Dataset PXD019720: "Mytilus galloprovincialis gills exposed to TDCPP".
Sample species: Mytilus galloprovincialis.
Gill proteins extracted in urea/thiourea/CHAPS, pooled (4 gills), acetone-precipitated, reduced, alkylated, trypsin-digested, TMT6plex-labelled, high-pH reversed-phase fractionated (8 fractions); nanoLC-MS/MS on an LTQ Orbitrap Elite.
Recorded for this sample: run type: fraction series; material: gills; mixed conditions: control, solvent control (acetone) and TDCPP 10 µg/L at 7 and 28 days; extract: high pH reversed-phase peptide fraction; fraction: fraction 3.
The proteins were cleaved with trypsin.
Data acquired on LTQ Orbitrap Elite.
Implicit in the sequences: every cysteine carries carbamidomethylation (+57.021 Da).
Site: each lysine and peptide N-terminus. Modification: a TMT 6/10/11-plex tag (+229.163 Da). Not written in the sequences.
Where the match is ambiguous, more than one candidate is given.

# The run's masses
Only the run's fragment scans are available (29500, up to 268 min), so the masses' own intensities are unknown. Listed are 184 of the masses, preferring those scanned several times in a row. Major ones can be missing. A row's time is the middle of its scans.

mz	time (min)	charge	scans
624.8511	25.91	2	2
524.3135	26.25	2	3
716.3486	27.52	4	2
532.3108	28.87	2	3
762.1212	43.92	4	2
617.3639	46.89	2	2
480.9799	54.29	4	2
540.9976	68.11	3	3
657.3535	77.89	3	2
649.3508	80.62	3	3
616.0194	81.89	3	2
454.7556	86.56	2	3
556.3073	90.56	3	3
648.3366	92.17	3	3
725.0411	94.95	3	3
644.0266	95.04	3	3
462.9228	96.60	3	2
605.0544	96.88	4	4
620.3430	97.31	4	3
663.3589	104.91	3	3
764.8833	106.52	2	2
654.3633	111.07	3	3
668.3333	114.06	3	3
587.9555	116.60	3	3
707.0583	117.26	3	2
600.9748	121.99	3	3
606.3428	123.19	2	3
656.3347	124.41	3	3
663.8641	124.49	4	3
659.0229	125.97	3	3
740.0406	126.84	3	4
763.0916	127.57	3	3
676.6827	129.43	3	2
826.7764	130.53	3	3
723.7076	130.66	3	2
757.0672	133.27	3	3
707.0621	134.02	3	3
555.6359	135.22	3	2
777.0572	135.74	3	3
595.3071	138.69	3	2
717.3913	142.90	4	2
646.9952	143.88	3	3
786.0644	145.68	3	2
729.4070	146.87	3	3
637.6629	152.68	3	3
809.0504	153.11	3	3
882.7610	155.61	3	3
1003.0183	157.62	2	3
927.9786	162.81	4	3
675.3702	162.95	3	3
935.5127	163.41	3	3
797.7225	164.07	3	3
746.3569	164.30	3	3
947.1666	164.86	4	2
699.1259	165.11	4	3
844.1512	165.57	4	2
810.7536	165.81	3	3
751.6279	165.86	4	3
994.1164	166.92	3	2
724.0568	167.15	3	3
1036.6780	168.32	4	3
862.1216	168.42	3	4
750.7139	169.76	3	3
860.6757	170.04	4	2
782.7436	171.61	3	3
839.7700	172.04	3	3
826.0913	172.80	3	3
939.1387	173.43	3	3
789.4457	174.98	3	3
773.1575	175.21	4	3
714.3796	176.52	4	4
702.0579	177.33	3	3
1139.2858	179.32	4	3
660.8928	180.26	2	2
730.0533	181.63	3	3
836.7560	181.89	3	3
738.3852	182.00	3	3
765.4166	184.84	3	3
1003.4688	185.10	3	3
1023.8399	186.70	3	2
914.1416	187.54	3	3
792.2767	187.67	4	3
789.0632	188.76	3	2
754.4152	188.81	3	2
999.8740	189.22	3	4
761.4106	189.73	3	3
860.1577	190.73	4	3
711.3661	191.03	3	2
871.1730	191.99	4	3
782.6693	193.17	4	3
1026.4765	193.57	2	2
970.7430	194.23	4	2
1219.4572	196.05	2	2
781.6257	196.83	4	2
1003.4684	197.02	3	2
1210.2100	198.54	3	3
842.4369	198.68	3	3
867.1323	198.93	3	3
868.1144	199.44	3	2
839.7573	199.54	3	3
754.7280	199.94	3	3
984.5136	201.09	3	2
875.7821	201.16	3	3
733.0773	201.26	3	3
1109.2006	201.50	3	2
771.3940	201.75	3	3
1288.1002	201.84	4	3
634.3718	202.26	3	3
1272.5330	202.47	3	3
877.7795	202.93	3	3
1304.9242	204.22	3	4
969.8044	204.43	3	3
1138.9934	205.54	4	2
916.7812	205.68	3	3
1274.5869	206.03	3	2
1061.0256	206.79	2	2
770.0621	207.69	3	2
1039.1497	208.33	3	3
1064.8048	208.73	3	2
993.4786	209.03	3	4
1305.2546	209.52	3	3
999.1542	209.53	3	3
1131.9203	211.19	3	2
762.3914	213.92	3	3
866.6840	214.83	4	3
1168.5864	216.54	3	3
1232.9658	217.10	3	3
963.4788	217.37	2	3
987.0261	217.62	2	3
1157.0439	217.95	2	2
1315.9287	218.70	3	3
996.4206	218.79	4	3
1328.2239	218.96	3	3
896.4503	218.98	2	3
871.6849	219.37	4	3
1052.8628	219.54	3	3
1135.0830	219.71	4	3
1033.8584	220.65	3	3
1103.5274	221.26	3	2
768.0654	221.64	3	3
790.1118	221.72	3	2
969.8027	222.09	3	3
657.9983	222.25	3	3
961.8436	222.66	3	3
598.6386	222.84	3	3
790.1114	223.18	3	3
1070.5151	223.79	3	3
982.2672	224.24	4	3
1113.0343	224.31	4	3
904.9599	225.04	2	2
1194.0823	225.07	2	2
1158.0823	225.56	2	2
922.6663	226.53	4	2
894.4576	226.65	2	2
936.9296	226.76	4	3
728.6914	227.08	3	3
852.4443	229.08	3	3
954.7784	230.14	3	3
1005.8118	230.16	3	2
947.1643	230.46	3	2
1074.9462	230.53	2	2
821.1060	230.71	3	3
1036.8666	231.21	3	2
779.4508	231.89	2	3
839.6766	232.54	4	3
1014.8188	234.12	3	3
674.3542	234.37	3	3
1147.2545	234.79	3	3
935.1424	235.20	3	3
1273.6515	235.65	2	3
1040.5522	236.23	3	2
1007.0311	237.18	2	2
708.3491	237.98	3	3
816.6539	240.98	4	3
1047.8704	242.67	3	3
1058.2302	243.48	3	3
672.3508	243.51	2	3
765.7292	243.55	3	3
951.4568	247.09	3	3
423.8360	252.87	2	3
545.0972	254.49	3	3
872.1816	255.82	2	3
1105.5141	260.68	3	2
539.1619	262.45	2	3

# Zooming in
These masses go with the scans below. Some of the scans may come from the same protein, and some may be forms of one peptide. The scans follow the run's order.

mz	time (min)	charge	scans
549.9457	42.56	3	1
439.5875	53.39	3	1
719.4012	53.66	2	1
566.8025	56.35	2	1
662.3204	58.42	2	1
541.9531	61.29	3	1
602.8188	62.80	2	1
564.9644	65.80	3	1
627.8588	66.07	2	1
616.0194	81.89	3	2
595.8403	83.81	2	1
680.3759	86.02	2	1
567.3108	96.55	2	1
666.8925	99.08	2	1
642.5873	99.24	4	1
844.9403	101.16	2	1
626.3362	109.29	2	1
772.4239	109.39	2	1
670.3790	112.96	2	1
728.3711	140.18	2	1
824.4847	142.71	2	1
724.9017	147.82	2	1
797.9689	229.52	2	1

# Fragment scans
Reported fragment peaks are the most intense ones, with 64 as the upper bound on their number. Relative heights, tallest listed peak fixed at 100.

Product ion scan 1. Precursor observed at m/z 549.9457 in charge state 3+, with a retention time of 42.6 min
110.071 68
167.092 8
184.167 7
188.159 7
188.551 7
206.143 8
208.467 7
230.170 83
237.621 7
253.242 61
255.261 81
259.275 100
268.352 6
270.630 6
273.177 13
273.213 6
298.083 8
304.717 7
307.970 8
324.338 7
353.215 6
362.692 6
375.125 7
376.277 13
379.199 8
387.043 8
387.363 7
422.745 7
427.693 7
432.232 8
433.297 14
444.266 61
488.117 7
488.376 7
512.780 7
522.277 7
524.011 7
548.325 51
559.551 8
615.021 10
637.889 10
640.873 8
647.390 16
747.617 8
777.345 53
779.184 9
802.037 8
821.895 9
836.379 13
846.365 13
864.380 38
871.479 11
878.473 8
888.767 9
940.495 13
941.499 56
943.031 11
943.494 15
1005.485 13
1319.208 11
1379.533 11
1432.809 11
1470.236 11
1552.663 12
Proposed peptide: SDETDSHVDGK (99%)
From: PH domain-containing protein (MGAL_10B056948, A0A8B6D211)
Explained peaks: 376.277 (y1) | 433.297 (y2) | 548.325 (y3) | 647.390 (y4) | 871.479 (y6) | 432.232 (b2) | 777.345 (b5) | 864.380 (b6) | 846.365 (b6-H2O) | 836.379 (a6) | 110.071 (H immonium) | 230.170 (cleaved tag)

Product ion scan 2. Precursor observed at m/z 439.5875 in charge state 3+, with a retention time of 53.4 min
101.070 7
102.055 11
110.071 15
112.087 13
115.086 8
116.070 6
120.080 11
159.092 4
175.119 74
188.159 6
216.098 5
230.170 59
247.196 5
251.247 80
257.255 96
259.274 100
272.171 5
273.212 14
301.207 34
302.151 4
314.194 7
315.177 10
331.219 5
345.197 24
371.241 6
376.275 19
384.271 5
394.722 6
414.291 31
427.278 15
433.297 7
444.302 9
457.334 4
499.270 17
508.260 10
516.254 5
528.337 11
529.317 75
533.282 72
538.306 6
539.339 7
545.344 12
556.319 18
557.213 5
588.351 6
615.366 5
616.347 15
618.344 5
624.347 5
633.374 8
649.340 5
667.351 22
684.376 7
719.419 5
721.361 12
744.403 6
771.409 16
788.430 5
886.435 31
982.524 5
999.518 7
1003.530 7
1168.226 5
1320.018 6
Proposed peptide: ALDSQELRR (99%)
From: Importin subunit alpha (MGAL_10B011158, A0A8B6EZB4)
Explained peaks: 175.119 (y1) | 331.219 (y2) | 444.302 (y3) | 788.430 (y6) | 394.722 (y6++) | 301.207 (b1) | 414.291 (b2) | 529.317 (b3) | 616.347 (b4) | 744.403 (b5) | 314.194 (y2-NH3) | 427.278 (y3-NH3) | 556.319 (y4-NH3) | 684.376 (y5-NH3) | 771.409 (y6-NH3) | 886.435 (y7-NH3) | 999.518 (y8-NH3) | 273.212 (a1) | 588.351 (a4) | 101.070 (Q immonium) | 102.055 (E immonium) | 112.087 (R-NH3 immonium) | 230.170 (cleaved tag)

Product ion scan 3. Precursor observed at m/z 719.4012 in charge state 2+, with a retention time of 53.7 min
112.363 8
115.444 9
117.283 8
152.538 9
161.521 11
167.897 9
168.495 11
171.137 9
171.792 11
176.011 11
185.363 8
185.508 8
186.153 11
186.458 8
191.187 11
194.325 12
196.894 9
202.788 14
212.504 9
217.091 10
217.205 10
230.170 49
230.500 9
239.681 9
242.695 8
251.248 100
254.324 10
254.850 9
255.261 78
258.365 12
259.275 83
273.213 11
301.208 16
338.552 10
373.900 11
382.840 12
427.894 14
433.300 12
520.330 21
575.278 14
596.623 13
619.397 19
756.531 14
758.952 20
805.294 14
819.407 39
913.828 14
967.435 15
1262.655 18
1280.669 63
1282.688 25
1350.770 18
Proposed peptide: AGTGSTDVSGK (90%)
From: Tryptophan 2,3-dioxygenase (MGAL_10B076364, A0A8B6BQB2)
Explained peaks: 433.300 (y2) | 520.330 (y3) | 619.397 (y4) | 301.208 (b1) | 819.407 (b7) | 273.213 (a1) | 230.170 (cleaved tag)

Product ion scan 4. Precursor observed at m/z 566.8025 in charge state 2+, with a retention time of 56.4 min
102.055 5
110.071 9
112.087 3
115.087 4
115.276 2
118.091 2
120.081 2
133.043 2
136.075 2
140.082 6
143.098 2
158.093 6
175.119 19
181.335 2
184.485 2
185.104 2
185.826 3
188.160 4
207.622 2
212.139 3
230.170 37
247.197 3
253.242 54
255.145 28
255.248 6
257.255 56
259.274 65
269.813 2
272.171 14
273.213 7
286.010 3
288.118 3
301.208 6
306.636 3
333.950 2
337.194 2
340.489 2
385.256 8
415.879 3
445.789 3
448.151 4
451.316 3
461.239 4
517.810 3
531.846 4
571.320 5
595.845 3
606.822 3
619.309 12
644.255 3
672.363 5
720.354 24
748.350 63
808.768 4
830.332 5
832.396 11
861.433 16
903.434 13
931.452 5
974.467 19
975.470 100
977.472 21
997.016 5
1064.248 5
Proposed peptide: ACTGELPR (99%)
From: NF-kappa-B inhibitor zeta (MGAL_10B036012, A0A8B6CK78)
Explained peaks: 175.119 (y1) | 272.171 (y2) | 385.256 (y3) | 571.320 (y5) | 672.363 (y6) | 832.396 (y7) | 301.208 (b1) | 461.239 (b2) | 619.309 (b4) | 748.350 (b5) | 861.433 (b6) | 158.093 (y1-NH3) | 255.145 (y2-NH3) | 273.213 (a1) | 720.354 (a5) | 288.118 (int(TGE)) | 448.151 (int(CTGE)) | 102.055 (E immonium) | 112.087 (R-NH3 immonium) | 133.043 (C(cam) immonium) | 230.170 (cleaved tag)

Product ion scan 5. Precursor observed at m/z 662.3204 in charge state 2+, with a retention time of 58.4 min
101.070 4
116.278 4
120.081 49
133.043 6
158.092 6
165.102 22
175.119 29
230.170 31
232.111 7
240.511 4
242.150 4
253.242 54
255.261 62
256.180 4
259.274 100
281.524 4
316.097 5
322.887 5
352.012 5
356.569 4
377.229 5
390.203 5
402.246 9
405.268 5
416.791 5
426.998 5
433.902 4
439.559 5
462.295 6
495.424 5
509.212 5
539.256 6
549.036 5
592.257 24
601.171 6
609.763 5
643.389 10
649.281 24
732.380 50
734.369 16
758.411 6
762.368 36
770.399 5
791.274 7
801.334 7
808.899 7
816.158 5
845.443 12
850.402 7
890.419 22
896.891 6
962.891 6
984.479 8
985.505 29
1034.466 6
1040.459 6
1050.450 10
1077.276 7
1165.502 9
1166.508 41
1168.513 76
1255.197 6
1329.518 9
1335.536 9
Proposed peptide: CSDGLQCVR (99%)
From: Uncharacterized protein (MGAL_10B002870, A0A8B6CS92)
Explained peaks: 175.119 (y1) | 732.380 (y6) | 390.203 (b1) | 592.257 (b3) | 649.281 (b4) | 762.368 (b5) | 890.419 (b6) | 1050.450 (b7) | 158.092 (y1-NH3) | 734.369 (a5) | 101.070 (Q immonium) | 133.043 (C(cam) immonium) | 230.170 (cleaved tag)

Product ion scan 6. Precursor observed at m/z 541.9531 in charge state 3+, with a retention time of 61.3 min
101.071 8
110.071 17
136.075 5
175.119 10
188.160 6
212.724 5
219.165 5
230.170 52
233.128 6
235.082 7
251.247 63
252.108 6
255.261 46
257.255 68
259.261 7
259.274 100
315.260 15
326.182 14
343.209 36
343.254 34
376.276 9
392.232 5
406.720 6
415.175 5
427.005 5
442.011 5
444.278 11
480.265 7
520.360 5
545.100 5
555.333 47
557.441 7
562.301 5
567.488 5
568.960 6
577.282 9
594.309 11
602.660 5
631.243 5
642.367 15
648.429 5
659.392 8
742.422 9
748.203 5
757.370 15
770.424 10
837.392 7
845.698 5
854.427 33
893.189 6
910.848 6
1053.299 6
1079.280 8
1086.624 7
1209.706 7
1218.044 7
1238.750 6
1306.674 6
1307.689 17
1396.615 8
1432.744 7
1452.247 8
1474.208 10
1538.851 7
Proposed peptide: IPDSQPYNHPAR (99%)
From: non-specific serine/threonine protein kinase (MGAL_10B038689, A0A8B6E8L2)
Explained peaks: 175.119 (y1) | 343.209 (y3) | 480.265 (y4) | 594.309 (y5) | 757.370 (y6) | 854.427 (y7) | 343.254 (b1) | 555.333 (b3) | 642.367 (b4) | 770.424 (b5) | 326.182 (y3-NH3) | 577.282 (y5-NH3) | 837.392 (y7-NH3) | 315.260 (a1) | 415.175 (int(YNH)) | 101.071 (Q immonium) | 110.071 (H immonium) | 136.075 (Y immonium) | 230.170 (cleaved tag)

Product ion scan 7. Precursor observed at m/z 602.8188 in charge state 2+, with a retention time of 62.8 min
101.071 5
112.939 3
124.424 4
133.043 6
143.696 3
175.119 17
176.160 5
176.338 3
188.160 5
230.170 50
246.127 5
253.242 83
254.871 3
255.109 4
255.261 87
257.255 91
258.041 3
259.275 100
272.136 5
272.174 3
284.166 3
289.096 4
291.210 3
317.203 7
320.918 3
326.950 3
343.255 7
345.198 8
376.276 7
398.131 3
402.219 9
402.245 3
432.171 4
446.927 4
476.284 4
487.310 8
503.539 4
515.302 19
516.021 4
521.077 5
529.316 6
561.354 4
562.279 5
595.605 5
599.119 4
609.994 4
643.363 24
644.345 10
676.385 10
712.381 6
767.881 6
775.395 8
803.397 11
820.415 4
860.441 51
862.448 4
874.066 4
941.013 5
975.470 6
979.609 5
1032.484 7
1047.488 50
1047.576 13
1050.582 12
Proposed peptide: DGIQCINR (98%)
From: Uncharacterized protein (MGAL_10B077682, A0A8B6BZV6)
Explained peaks: 175.119 (y1) | 402.245 (y3) | 562.279 (y4) | 860.441 (y7) | 345.198 (b1) | 402.219 (b2) | 515.302 (b3) | 643.363 (b4) | 803.397 (b5) | 272.136 (y2-NH3) | 317.203 (a1) | 487.310 (a3) | 775.395 (a5) | 101.071 (Q immonium) | 133.043 (C(cam) immonium) | 230.170 (cleaved tag)

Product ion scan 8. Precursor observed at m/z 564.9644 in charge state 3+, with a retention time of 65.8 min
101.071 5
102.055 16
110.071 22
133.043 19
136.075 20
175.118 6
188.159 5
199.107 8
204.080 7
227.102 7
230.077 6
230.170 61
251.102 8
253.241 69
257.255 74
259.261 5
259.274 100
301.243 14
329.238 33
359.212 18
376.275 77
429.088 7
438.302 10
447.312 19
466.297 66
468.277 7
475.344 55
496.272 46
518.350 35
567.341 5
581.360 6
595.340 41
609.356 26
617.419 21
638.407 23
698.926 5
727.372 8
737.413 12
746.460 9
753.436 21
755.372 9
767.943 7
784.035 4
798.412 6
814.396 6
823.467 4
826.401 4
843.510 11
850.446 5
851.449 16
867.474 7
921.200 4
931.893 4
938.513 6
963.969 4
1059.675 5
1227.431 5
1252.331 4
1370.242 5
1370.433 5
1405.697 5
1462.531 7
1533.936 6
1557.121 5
Proposed peptide: VHECANDYVK (99%)
From: Uncharacterized protein (MGAL_10B077682, A0A8B6BZV6)
Explained peaks: 376.275 (y1) | 475.344 (y2) | 638.407 (y3) | 753.436 (y4) | 867.474 (y5) | 938.513 (y6) | 329.238 (b1) | 466.297 (b2) | 595.340 (b3) | 755.372 (b4) | 826.401 (b5) | 850.446 (y5-NH3) | 301.243 (a1) | 438.302 (a2) | 567.341 (a3) | 727.372 (a4) | 798.412 (a5) | 102.055 (E immonium) | 110.071 (H immonium) | 133.043 (C(cam) immonium) | 136.075 (Y immonium) | 230.170 (cleaved tag)

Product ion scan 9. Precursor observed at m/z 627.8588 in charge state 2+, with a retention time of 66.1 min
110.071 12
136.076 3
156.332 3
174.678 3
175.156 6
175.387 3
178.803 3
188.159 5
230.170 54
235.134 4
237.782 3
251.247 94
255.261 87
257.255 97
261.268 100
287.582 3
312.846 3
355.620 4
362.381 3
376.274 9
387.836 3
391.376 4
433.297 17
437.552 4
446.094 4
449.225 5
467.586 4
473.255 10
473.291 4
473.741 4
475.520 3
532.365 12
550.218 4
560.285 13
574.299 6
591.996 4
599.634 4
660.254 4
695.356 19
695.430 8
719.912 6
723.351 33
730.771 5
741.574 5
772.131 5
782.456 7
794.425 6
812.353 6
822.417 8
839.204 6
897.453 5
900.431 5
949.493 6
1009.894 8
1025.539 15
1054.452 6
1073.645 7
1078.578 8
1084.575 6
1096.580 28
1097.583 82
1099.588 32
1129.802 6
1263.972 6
Proposed peptide: GGESYVGK (90%)
From: Tubby-like protein (MGAL_10B039785, A0A8B6G6E4)
Explained peaks: 376.274 (y1) | 433.297 (y2) | 532.365 (y3) | 695.430 (y4) | 782.456 (y5) | 473.255 (b3) | 560.285 (b4) | 723.351 (b5) | 822.417 (b6) | 695.356 (a5) | 794.425 (a6) | 136.076 (Y immonium) | 230.170 (cleaved tag)

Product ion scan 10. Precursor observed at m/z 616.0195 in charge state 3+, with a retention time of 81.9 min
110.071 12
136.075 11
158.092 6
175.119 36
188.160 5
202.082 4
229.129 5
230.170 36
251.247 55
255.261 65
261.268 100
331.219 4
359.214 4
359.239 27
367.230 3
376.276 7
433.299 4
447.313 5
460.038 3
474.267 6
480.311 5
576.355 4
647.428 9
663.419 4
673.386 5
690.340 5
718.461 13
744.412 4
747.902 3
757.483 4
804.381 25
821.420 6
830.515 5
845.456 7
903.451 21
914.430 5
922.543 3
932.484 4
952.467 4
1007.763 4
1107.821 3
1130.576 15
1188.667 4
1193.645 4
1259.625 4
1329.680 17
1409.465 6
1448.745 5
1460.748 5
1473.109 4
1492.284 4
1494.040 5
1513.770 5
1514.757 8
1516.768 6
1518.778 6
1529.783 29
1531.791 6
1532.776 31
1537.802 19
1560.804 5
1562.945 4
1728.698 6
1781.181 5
Proposed peptide: EKNIVNSEDLAR (99%)
From: phenylalanine--tRNA ligase (MGAL_10B027960, A0A8B6EBF2)
Explained peaks: 175.119 (y1) | 359.239 (y3) | 474.267 (y4) | 690.340 (y6) | 804.381 (y7) | 903.451 (y8) | 1130.576 (y10) | 359.214 (b1) | 830.515 (b3) | 744.412 (b9++) | 158.092 (y1-NH3) | 229.129 (y2-NH3) | 331.219 (a1) | 230.170 (cleaved tag)

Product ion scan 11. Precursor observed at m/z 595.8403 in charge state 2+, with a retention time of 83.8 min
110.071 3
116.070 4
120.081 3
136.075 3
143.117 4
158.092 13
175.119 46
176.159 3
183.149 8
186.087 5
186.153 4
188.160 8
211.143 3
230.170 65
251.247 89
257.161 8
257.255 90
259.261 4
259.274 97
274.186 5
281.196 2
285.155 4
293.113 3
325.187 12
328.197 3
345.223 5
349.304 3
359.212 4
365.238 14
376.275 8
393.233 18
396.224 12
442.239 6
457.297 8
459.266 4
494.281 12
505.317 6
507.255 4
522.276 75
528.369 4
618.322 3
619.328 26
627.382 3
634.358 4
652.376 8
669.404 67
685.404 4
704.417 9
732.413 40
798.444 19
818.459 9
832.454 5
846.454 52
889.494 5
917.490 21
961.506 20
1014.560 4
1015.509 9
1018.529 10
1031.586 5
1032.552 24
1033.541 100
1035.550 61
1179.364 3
Proposed peptide: YEPINAVR (99%)
From: Transporter (MGAL_10B035031, A0A8B6HP71)
Explained peaks: 175.119 (y1) | 274.186 (y2) | 345.223 (y3) | 459.266 (y4) | 669.404 (y6) | 798.444 (y7) | 393.233 (b1) | 522.276 (b2) | 619.328 (b3) | 732.413 (b4) | 846.454 (b5) | 917.490 (b6) | 158.092 (y1-NH3) | 257.161 (y2-NH3) | 328.197 (y3-NH3) | 442.239 (y4-NH3) | 652.376 (y6-NH3) | 365.238 (a1) | 494.281 (a2) | 704.417 (a4) | 818.459 (a5) | 889.494 (a6) | 285.155 (int(NAV)) | 325.187 (int(PIN)) | 396.224 (int(PINA)) | 136.075 (Y immonium) | 230.170 (cleaved tag)

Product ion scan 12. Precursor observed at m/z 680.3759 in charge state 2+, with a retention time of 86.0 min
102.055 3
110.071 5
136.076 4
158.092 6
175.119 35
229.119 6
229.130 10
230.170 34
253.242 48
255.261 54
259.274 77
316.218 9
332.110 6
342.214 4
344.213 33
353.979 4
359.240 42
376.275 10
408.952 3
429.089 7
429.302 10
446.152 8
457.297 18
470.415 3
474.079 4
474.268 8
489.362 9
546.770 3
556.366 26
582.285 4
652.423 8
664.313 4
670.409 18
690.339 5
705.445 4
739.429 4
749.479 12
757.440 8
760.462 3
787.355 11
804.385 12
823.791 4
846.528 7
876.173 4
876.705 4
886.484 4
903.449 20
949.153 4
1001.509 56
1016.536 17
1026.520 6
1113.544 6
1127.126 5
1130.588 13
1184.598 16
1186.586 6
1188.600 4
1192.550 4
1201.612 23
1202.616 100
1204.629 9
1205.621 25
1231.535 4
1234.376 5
Compared with scan 10, the neutral mass is about 486.30 Da lighter. Shared peaks include that scan's y1, y3, y4, y6, y7 and y8. Shifted by that mass: scan 10's b3 to 344.213 (b1 here).
Proposed peptide: NIVNSEDLAR (99%)
From: phenylalanine--tRNA ligase (MGAL_10B027960, A0A8B6EBF2)
Explained peaks: 175.119 (y1) | 359.240 (y3) | 474.268 (y4) | 690.339 (y6) | 804.385 (y7) | 903.449 (y8) | 1016.536 (y9) | 344.213 (b1) | 457.297 (b2) | 556.366 (b3) | 670.409 (b4) | 757.440 (b5) | 886.484 (b6) | 1001.509 (b7) | 158.092 (y1-NH3) | 229.130 (y2-NH3) | 342.214 (y3-NH3) | 787.355 (y7-NH3) | 739.429 (b5-H2O) | 316.218 (a1) | 429.302 (a2) | 332.110 (int(SED)) | 446.152 (int(NSED)) | 102.055 (E immonium) | 230.170 (cleaved tag)

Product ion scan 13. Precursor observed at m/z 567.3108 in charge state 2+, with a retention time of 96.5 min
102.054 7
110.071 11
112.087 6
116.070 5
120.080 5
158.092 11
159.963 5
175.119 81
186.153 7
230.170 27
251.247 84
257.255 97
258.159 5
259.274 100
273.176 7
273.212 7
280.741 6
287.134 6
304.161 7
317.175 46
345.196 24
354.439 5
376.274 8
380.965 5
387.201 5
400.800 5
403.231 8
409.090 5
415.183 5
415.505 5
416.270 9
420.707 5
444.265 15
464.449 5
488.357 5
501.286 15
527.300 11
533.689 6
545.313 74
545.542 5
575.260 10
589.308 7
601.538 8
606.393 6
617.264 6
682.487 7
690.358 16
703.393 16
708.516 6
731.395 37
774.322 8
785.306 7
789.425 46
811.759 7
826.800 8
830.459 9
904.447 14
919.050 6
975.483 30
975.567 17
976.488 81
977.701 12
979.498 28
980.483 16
Proposed peptide: DVTWVER (99%)
From: Dynein heavy chain, axonemal (MGAL_10B017921, A0A8B6F8K2)
Explained peaks: 175.119 (y1) | 304.161 (y2) | 403.231 (y3) | 589.308 (y4) | 690.358 (y5) | 789.425 (y6) | 345.196 (b1) | 444.265 (b2) | 545.313 (b3) | 731.395 (b4) | 830.459 (b5) | 158.092 (y1-NH3) | 287.134 (y2-NH3) | 527.300 (b3-H2O) | 416.270 (a2) | 703.393 (a4) | 387.201 (int(VTW)) | 102.054 (E immonium) | 112.087 (R-NH3 immonium) | 230.170 (cleaved tag)

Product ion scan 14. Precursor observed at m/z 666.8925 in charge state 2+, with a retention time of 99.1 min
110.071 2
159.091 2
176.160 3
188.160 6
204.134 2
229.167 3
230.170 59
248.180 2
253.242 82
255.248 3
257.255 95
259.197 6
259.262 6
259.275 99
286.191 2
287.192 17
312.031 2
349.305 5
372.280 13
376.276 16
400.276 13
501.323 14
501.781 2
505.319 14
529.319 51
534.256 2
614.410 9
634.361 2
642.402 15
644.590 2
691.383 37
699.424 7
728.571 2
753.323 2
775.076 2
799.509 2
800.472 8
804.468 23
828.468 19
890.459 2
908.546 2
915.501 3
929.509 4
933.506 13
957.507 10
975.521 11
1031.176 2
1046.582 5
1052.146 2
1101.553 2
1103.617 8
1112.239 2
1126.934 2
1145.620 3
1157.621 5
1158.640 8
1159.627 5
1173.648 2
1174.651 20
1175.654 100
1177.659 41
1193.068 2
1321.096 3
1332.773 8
Proposed peptide: GLEIGEEK (99%)
From: Tropomyosin (MGAL_10B038529, A0A8B6F512)
Explained peaks: 376.276 (y1) | 505.319 (y2) | 634.361 (y3) | 691.383 (y4) | 804.468 (y5) | 933.506 (y6) | 287.192 (b1) | 400.276 (b2) | 529.319 (b3) | 642.402 (b4) | 699.424 (b5) | 828.468 (b6) | 957.507 (b7) | 915.501 (y6-H2O) | 259.197 (a1) | 372.280 (a2) | 501.323 (a3) | 614.410 (a4) | 800.472 (a6) | 929.509 (a7) | 1332.773 (p) | 230.170 (cleaved tag)

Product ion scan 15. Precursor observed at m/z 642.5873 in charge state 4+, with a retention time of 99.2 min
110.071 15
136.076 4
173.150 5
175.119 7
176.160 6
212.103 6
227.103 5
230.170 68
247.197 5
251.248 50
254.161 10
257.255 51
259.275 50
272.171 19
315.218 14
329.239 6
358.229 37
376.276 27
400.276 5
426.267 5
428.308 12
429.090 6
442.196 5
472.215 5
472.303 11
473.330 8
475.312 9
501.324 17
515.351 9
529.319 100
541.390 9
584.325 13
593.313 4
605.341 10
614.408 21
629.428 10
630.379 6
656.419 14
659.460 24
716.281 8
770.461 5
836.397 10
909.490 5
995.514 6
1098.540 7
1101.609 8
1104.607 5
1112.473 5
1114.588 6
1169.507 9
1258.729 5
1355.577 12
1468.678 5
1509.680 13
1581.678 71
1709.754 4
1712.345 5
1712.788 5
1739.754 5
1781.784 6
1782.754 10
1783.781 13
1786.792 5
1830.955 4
Proposed peptide: QPEWGPALDEDRAEDPRK (90%)
From: Transporter (MGAL_10B035031, A0A8B6HP71)
Explained peaks: 376.276 (y1) | 629.428 (y3) | 315.218 (y3++) | 358.229 (b1) | 584.325 (b3) | 995.514 (b7) | 515.351 (y2-NH3) | 230.170 (cleaved tag)
Likely also present: VVLDNQTDHLDEEKPK/4 at m/z 642.61, with 428.308 (b2) | 473.330 (y2) | 541.390 (b3) | 656.419 (b4) | 770.461 (b5) | 1114.588 (b8)

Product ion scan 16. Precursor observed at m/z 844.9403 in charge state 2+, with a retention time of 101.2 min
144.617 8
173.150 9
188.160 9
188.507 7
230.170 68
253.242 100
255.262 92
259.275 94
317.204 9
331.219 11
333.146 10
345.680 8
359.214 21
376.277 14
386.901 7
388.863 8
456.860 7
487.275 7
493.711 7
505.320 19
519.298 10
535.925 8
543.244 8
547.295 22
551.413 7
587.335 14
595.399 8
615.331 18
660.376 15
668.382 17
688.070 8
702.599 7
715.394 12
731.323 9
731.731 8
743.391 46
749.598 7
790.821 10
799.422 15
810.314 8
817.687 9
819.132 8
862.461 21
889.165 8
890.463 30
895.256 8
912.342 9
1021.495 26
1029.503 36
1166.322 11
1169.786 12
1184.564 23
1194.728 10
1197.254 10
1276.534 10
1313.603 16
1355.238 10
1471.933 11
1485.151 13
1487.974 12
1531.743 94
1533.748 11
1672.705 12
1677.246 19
Proposed peptide: EQQQFMYEK (99%)
From: Uncharacterized protein (MGAL_10B048345, A0A8B6EE40)
Explained peaks: 376.277 (y1) | 505.320 (y2) | 668.382 (y3) | 799.422 (y4) | 359.214 (b1) | 487.275 (b2) | 615.331 (b3) | 743.391 (b4) | 890.463 (b5) | 1021.495 (b6) | 1184.564 (b7) | 1313.603 (b8) | 331.219 (a1) | 587.335 (a3) | 715.394 (a4) | 862.461 (a5) | 230.170 (cleaved tag)

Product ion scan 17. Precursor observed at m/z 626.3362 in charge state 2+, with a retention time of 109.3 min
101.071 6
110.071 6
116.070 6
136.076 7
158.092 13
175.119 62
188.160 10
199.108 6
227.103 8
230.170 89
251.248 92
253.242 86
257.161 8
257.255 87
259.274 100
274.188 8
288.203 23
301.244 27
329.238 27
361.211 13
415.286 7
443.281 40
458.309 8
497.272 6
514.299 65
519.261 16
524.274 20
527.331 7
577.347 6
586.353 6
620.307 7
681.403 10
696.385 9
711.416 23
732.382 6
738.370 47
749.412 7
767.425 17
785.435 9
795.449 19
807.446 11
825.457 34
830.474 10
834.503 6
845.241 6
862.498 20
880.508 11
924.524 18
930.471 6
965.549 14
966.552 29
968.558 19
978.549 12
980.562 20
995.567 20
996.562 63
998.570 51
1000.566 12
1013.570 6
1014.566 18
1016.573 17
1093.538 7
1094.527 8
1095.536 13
Proposed peptide: MYVDPEIR (98%)
From: non-specific serine/threonine protein kinase (MGAL_10B038689, A0A8B6E8L2)
Explained peaks: 175.119 (y1) | 288.203 (y2) | 514.299 (y4) | 361.211 (b1) | 524.274 (b2) | 738.370 (b4) | 158.092 (y1-NH3) | 497.272 (y4-NH3) | 136.076 (Y immonium) | 230.170 (cleaved tag)

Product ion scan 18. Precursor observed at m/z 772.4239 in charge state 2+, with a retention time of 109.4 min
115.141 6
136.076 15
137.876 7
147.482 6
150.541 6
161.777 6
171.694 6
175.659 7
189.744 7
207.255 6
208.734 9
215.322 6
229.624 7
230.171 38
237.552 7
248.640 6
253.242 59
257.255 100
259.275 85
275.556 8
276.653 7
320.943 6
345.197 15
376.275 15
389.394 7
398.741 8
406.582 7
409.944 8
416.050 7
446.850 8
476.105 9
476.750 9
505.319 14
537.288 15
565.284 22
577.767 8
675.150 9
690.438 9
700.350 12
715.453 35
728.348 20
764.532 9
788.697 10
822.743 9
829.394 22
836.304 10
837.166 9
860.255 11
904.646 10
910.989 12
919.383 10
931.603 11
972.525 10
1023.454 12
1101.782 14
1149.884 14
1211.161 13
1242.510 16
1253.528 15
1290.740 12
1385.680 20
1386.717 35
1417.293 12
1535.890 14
Proposed peptide: DGYYTPIEK (99%)
From: ATP-dependent RNA helicase DOB1 (MGAL_10B048401, A0A8B6BZH3)
Explained peaks: 376.275 (y1) | 505.319 (y2) | 715.453 (y4) | 345.197 (b1) | 565.284 (b3) | 728.348 (b4) | 829.394 (b5) | 537.288 (a3) | 700.350 (a4) | 136.076 (Y immonium) | 230.171 (cleaved tag)

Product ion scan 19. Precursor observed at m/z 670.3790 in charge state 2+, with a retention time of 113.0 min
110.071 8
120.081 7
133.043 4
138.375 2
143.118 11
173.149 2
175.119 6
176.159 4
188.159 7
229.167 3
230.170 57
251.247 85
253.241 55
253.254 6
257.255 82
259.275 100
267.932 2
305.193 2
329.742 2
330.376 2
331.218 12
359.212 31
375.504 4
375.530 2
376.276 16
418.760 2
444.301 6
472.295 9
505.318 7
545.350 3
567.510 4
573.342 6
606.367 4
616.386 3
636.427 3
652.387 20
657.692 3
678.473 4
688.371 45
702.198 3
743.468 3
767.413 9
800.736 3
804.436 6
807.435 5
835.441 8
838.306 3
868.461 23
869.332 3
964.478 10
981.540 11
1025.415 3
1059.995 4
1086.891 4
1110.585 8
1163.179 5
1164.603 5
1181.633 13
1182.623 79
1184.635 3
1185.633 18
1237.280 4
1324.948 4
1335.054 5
Proposed peptide: EITDFEK (99%)
From: Centromere protein J (MGAL_10B004418, A0A8B6C506)
Explained peaks: 376.276 (y1) | 505.318 (y2) | 652.387 (y3) | 767.413 (y4) | 868.461 (y5) | 981.540 (y6) | 359.212 (b1) | 472.295 (b2) | 573.342 (b3) | 688.371 (b4) | 835.441 (b5) | 964.478 (b6) | 331.218 (a1) | 444.301 (a2) | 545.350 (a3) | 120.081 (F immonium) | 230.170 (cleaved tag)

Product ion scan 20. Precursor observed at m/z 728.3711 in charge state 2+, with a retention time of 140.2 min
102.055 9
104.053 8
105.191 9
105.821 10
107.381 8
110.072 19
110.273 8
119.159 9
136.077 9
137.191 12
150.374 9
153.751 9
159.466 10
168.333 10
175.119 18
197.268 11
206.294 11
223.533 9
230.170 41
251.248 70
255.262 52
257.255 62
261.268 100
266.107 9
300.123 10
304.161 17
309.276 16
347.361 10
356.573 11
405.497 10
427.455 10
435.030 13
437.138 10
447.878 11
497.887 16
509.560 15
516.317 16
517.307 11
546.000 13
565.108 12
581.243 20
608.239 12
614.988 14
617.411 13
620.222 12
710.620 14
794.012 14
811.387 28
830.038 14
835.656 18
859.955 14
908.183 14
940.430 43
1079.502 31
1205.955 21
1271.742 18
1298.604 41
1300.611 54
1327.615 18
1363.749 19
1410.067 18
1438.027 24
Proposed peptide: FSTMDEVLER (90%)
From: Omega-crystallin (MGAL_10B070892, A0A8B6GTS1)
Explained peaks: 175.119 (y1) | 304.161 (y2) | 516.317 (y4) | 1079.502 (y9) | 811.387 (b5) | 940.430 (b6) | 102.055 (E immonium) | 104.053 (M immonium) | 230.170 (cleaved tag)

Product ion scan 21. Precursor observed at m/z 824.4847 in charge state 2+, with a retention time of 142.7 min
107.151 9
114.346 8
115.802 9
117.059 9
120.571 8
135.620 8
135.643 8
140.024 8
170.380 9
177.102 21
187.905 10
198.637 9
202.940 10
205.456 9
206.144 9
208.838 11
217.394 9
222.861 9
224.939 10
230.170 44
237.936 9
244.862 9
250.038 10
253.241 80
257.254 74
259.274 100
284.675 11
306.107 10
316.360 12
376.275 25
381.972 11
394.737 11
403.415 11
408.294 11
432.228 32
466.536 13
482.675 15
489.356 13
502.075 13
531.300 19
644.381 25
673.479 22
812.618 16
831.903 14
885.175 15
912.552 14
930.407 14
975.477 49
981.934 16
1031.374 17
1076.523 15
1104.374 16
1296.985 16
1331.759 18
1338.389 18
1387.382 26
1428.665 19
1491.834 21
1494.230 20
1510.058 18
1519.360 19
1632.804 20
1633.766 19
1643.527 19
Proposed peptide: SDVLSEDAILK (99%)
From: W2 domain-containing protein (MGAL_10B054127, A0A8B6D9H8)
Explained peaks: 376.275 (y1) | 489.356 (y2) | 673.479 (y4) | 1331.759 (y10) | 432.228 (b2) | 531.300 (b3) | 644.381 (b4) | 975.477 (b7) | 230.170 (cleaved tag)

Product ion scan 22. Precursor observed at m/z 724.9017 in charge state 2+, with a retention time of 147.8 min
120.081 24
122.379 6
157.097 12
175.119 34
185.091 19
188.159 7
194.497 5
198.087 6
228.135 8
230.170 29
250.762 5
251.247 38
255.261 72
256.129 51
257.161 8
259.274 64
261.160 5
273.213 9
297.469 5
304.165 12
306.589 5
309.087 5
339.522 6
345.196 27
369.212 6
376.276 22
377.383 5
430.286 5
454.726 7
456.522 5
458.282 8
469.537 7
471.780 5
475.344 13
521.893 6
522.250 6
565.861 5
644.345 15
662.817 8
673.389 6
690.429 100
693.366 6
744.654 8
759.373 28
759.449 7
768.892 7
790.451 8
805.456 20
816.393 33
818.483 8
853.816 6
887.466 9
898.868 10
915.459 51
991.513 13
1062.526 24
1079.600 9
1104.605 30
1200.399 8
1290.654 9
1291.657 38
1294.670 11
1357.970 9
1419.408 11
Proposed peptide: DIGEN[+0.9840]GVFLVR (99%)
From: SH3-domain binding protein 2 (MGAL_10B007738, A0A8B6DLQ6)
Explained peaks: 175.119 (y1) | 690.429 (y6) | 805.456 (y7) | 991.513 (y9) | 1104.605 (y10) | 345.196 (b1) | 458.282 (b2) | 644.345 (b4) | 759.373 (b5) | 816.393 (b6) | 915.459 (b7) | 1062.526 (b8) | 257.161 (y2-NH3) | 430.286 (a2) | 887.466 (a7) | 304.165 (int(GVF)) | 120.081 (F immonium) | 230.170 (cleaved tag)

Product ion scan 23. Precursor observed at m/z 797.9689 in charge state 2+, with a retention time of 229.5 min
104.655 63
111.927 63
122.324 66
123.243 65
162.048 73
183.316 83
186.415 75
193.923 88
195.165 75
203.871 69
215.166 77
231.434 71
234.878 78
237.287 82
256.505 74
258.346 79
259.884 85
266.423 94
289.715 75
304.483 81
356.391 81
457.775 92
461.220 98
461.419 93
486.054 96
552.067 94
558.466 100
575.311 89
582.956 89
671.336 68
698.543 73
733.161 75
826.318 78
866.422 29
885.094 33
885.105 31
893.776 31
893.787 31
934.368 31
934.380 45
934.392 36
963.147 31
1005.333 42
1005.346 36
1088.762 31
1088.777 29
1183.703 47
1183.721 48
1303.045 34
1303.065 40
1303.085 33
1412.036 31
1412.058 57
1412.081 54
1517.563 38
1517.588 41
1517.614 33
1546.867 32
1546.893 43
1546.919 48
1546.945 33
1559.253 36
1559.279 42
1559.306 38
Proposed peptide: no reliable match

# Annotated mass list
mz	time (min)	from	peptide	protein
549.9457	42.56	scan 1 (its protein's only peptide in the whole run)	SDETDSHVDGK	PH domain-containing protein (A0A8B6D211) (rests on one peptide)
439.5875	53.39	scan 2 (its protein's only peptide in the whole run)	ALDSQELRR	Importin subunit alpha (A0A8B6EZB4) (rests on one peptide)
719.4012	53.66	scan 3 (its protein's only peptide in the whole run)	AGTGSTDVSGK	Tryptophan 2,3-dioxygenase (A0A8B6BQB2) (rests on one peptide)
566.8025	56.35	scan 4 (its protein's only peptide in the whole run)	ACTGELPR	NF-kappa-B inhibitor zeta (A0A8B6CK78) (rests on one peptide)
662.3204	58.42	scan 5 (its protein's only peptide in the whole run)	CSDGLQCVR	Uncharacterized protein (A0A8B6CS92) (rests on one peptide)
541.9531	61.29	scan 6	IPDSQPYNHPAR	non-specific serine/threonine protein kinase (A0A8B6E8L2)
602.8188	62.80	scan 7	DGIQCINR	Uncharacterized protein (A0A8B6BZV6)
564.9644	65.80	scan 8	VHECANDYVK	Uncharacterized protein (A0A8B6BZV6)
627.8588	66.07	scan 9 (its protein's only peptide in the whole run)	GGESYVGK	Tubby-like protein (A0A8B6G6E4) (rests on one peptide)
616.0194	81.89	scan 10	EKNIVNSEDLAR	phenylalanine--tRNA ligase (A0A8B6EBF2)
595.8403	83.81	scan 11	YEPINAVR	Transporter (A0A8B6HP71)
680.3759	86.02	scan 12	NIVNSEDLAR	phenylalanine--tRNA ligase (A0A8B6EBF2)
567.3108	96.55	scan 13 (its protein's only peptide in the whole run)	DVTWVER	Dynein heavy chain, axonemal (A0A8B6F8K2) (rests on one peptide)
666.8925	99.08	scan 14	GLEIGEEK	Tropomyosin (A0A8B6F512)
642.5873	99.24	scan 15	QPEWGPALDEDRAEDPRK	Transporter (A0A8B6HP71)
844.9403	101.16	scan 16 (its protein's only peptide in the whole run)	EQQQFMYEK	Uncharacterized protein (A0A8B6EE40) (rests on one peptide)
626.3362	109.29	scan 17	MYVDPEIR	non-specific serine/threonine protein kinase (A0A8B6E8L2)
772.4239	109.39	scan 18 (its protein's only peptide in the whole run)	DGYYTPIEK	ATP-dependent RNA helicase DOB1 (A0A8B6BZH3) (rests on one peptide)
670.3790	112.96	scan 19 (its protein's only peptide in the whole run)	EITDFEK	Centromere protein J (A0A8B6C506) (rests on one peptide)
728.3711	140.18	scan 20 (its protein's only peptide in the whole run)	FSTMDEVLER	Omega-crystallin (A0A8B6GTS1) (rests on one peptide)
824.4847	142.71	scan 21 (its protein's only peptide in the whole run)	SDVLSEDAILK	W2 domain-containing protein (A0A8B6D9H8) (rests on one peptide)
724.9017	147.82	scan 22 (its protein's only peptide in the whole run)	DIGEN[+0.9840]GVFLVR	SH3-domain binding protein 2 (A0A8B6DLQ6) (rests on one peptide)
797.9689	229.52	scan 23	unassigned	-

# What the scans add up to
- Scans 6 and 17: 2 peptides of non-specific serine/threonine protein kinase (MGAL_10B038689, A0A8B6E8L2). These scans cover residues 21-28 and 382-393 of its 603 residues.
- Scans 7 and 8: 2 peptides of Uncharacterized protein (MGAL_10B077682, A0A8B6BZV6). These scans cover residues 313-322 and 325-332 of its 450 residues.
- Scans 10 and 12: 2 peptides of phenylalanine--tRNA ligase (MGAL_10B027960, A0A8B6EBF2). These scans cover residues 14-25 of its 496 residues.
- Scans 11 and 15: 2 peptides of Transporter (MGAL_10B035031, A0A8B6HP71). These scans cover residues 700-717 and 719-726 of its 756 residues.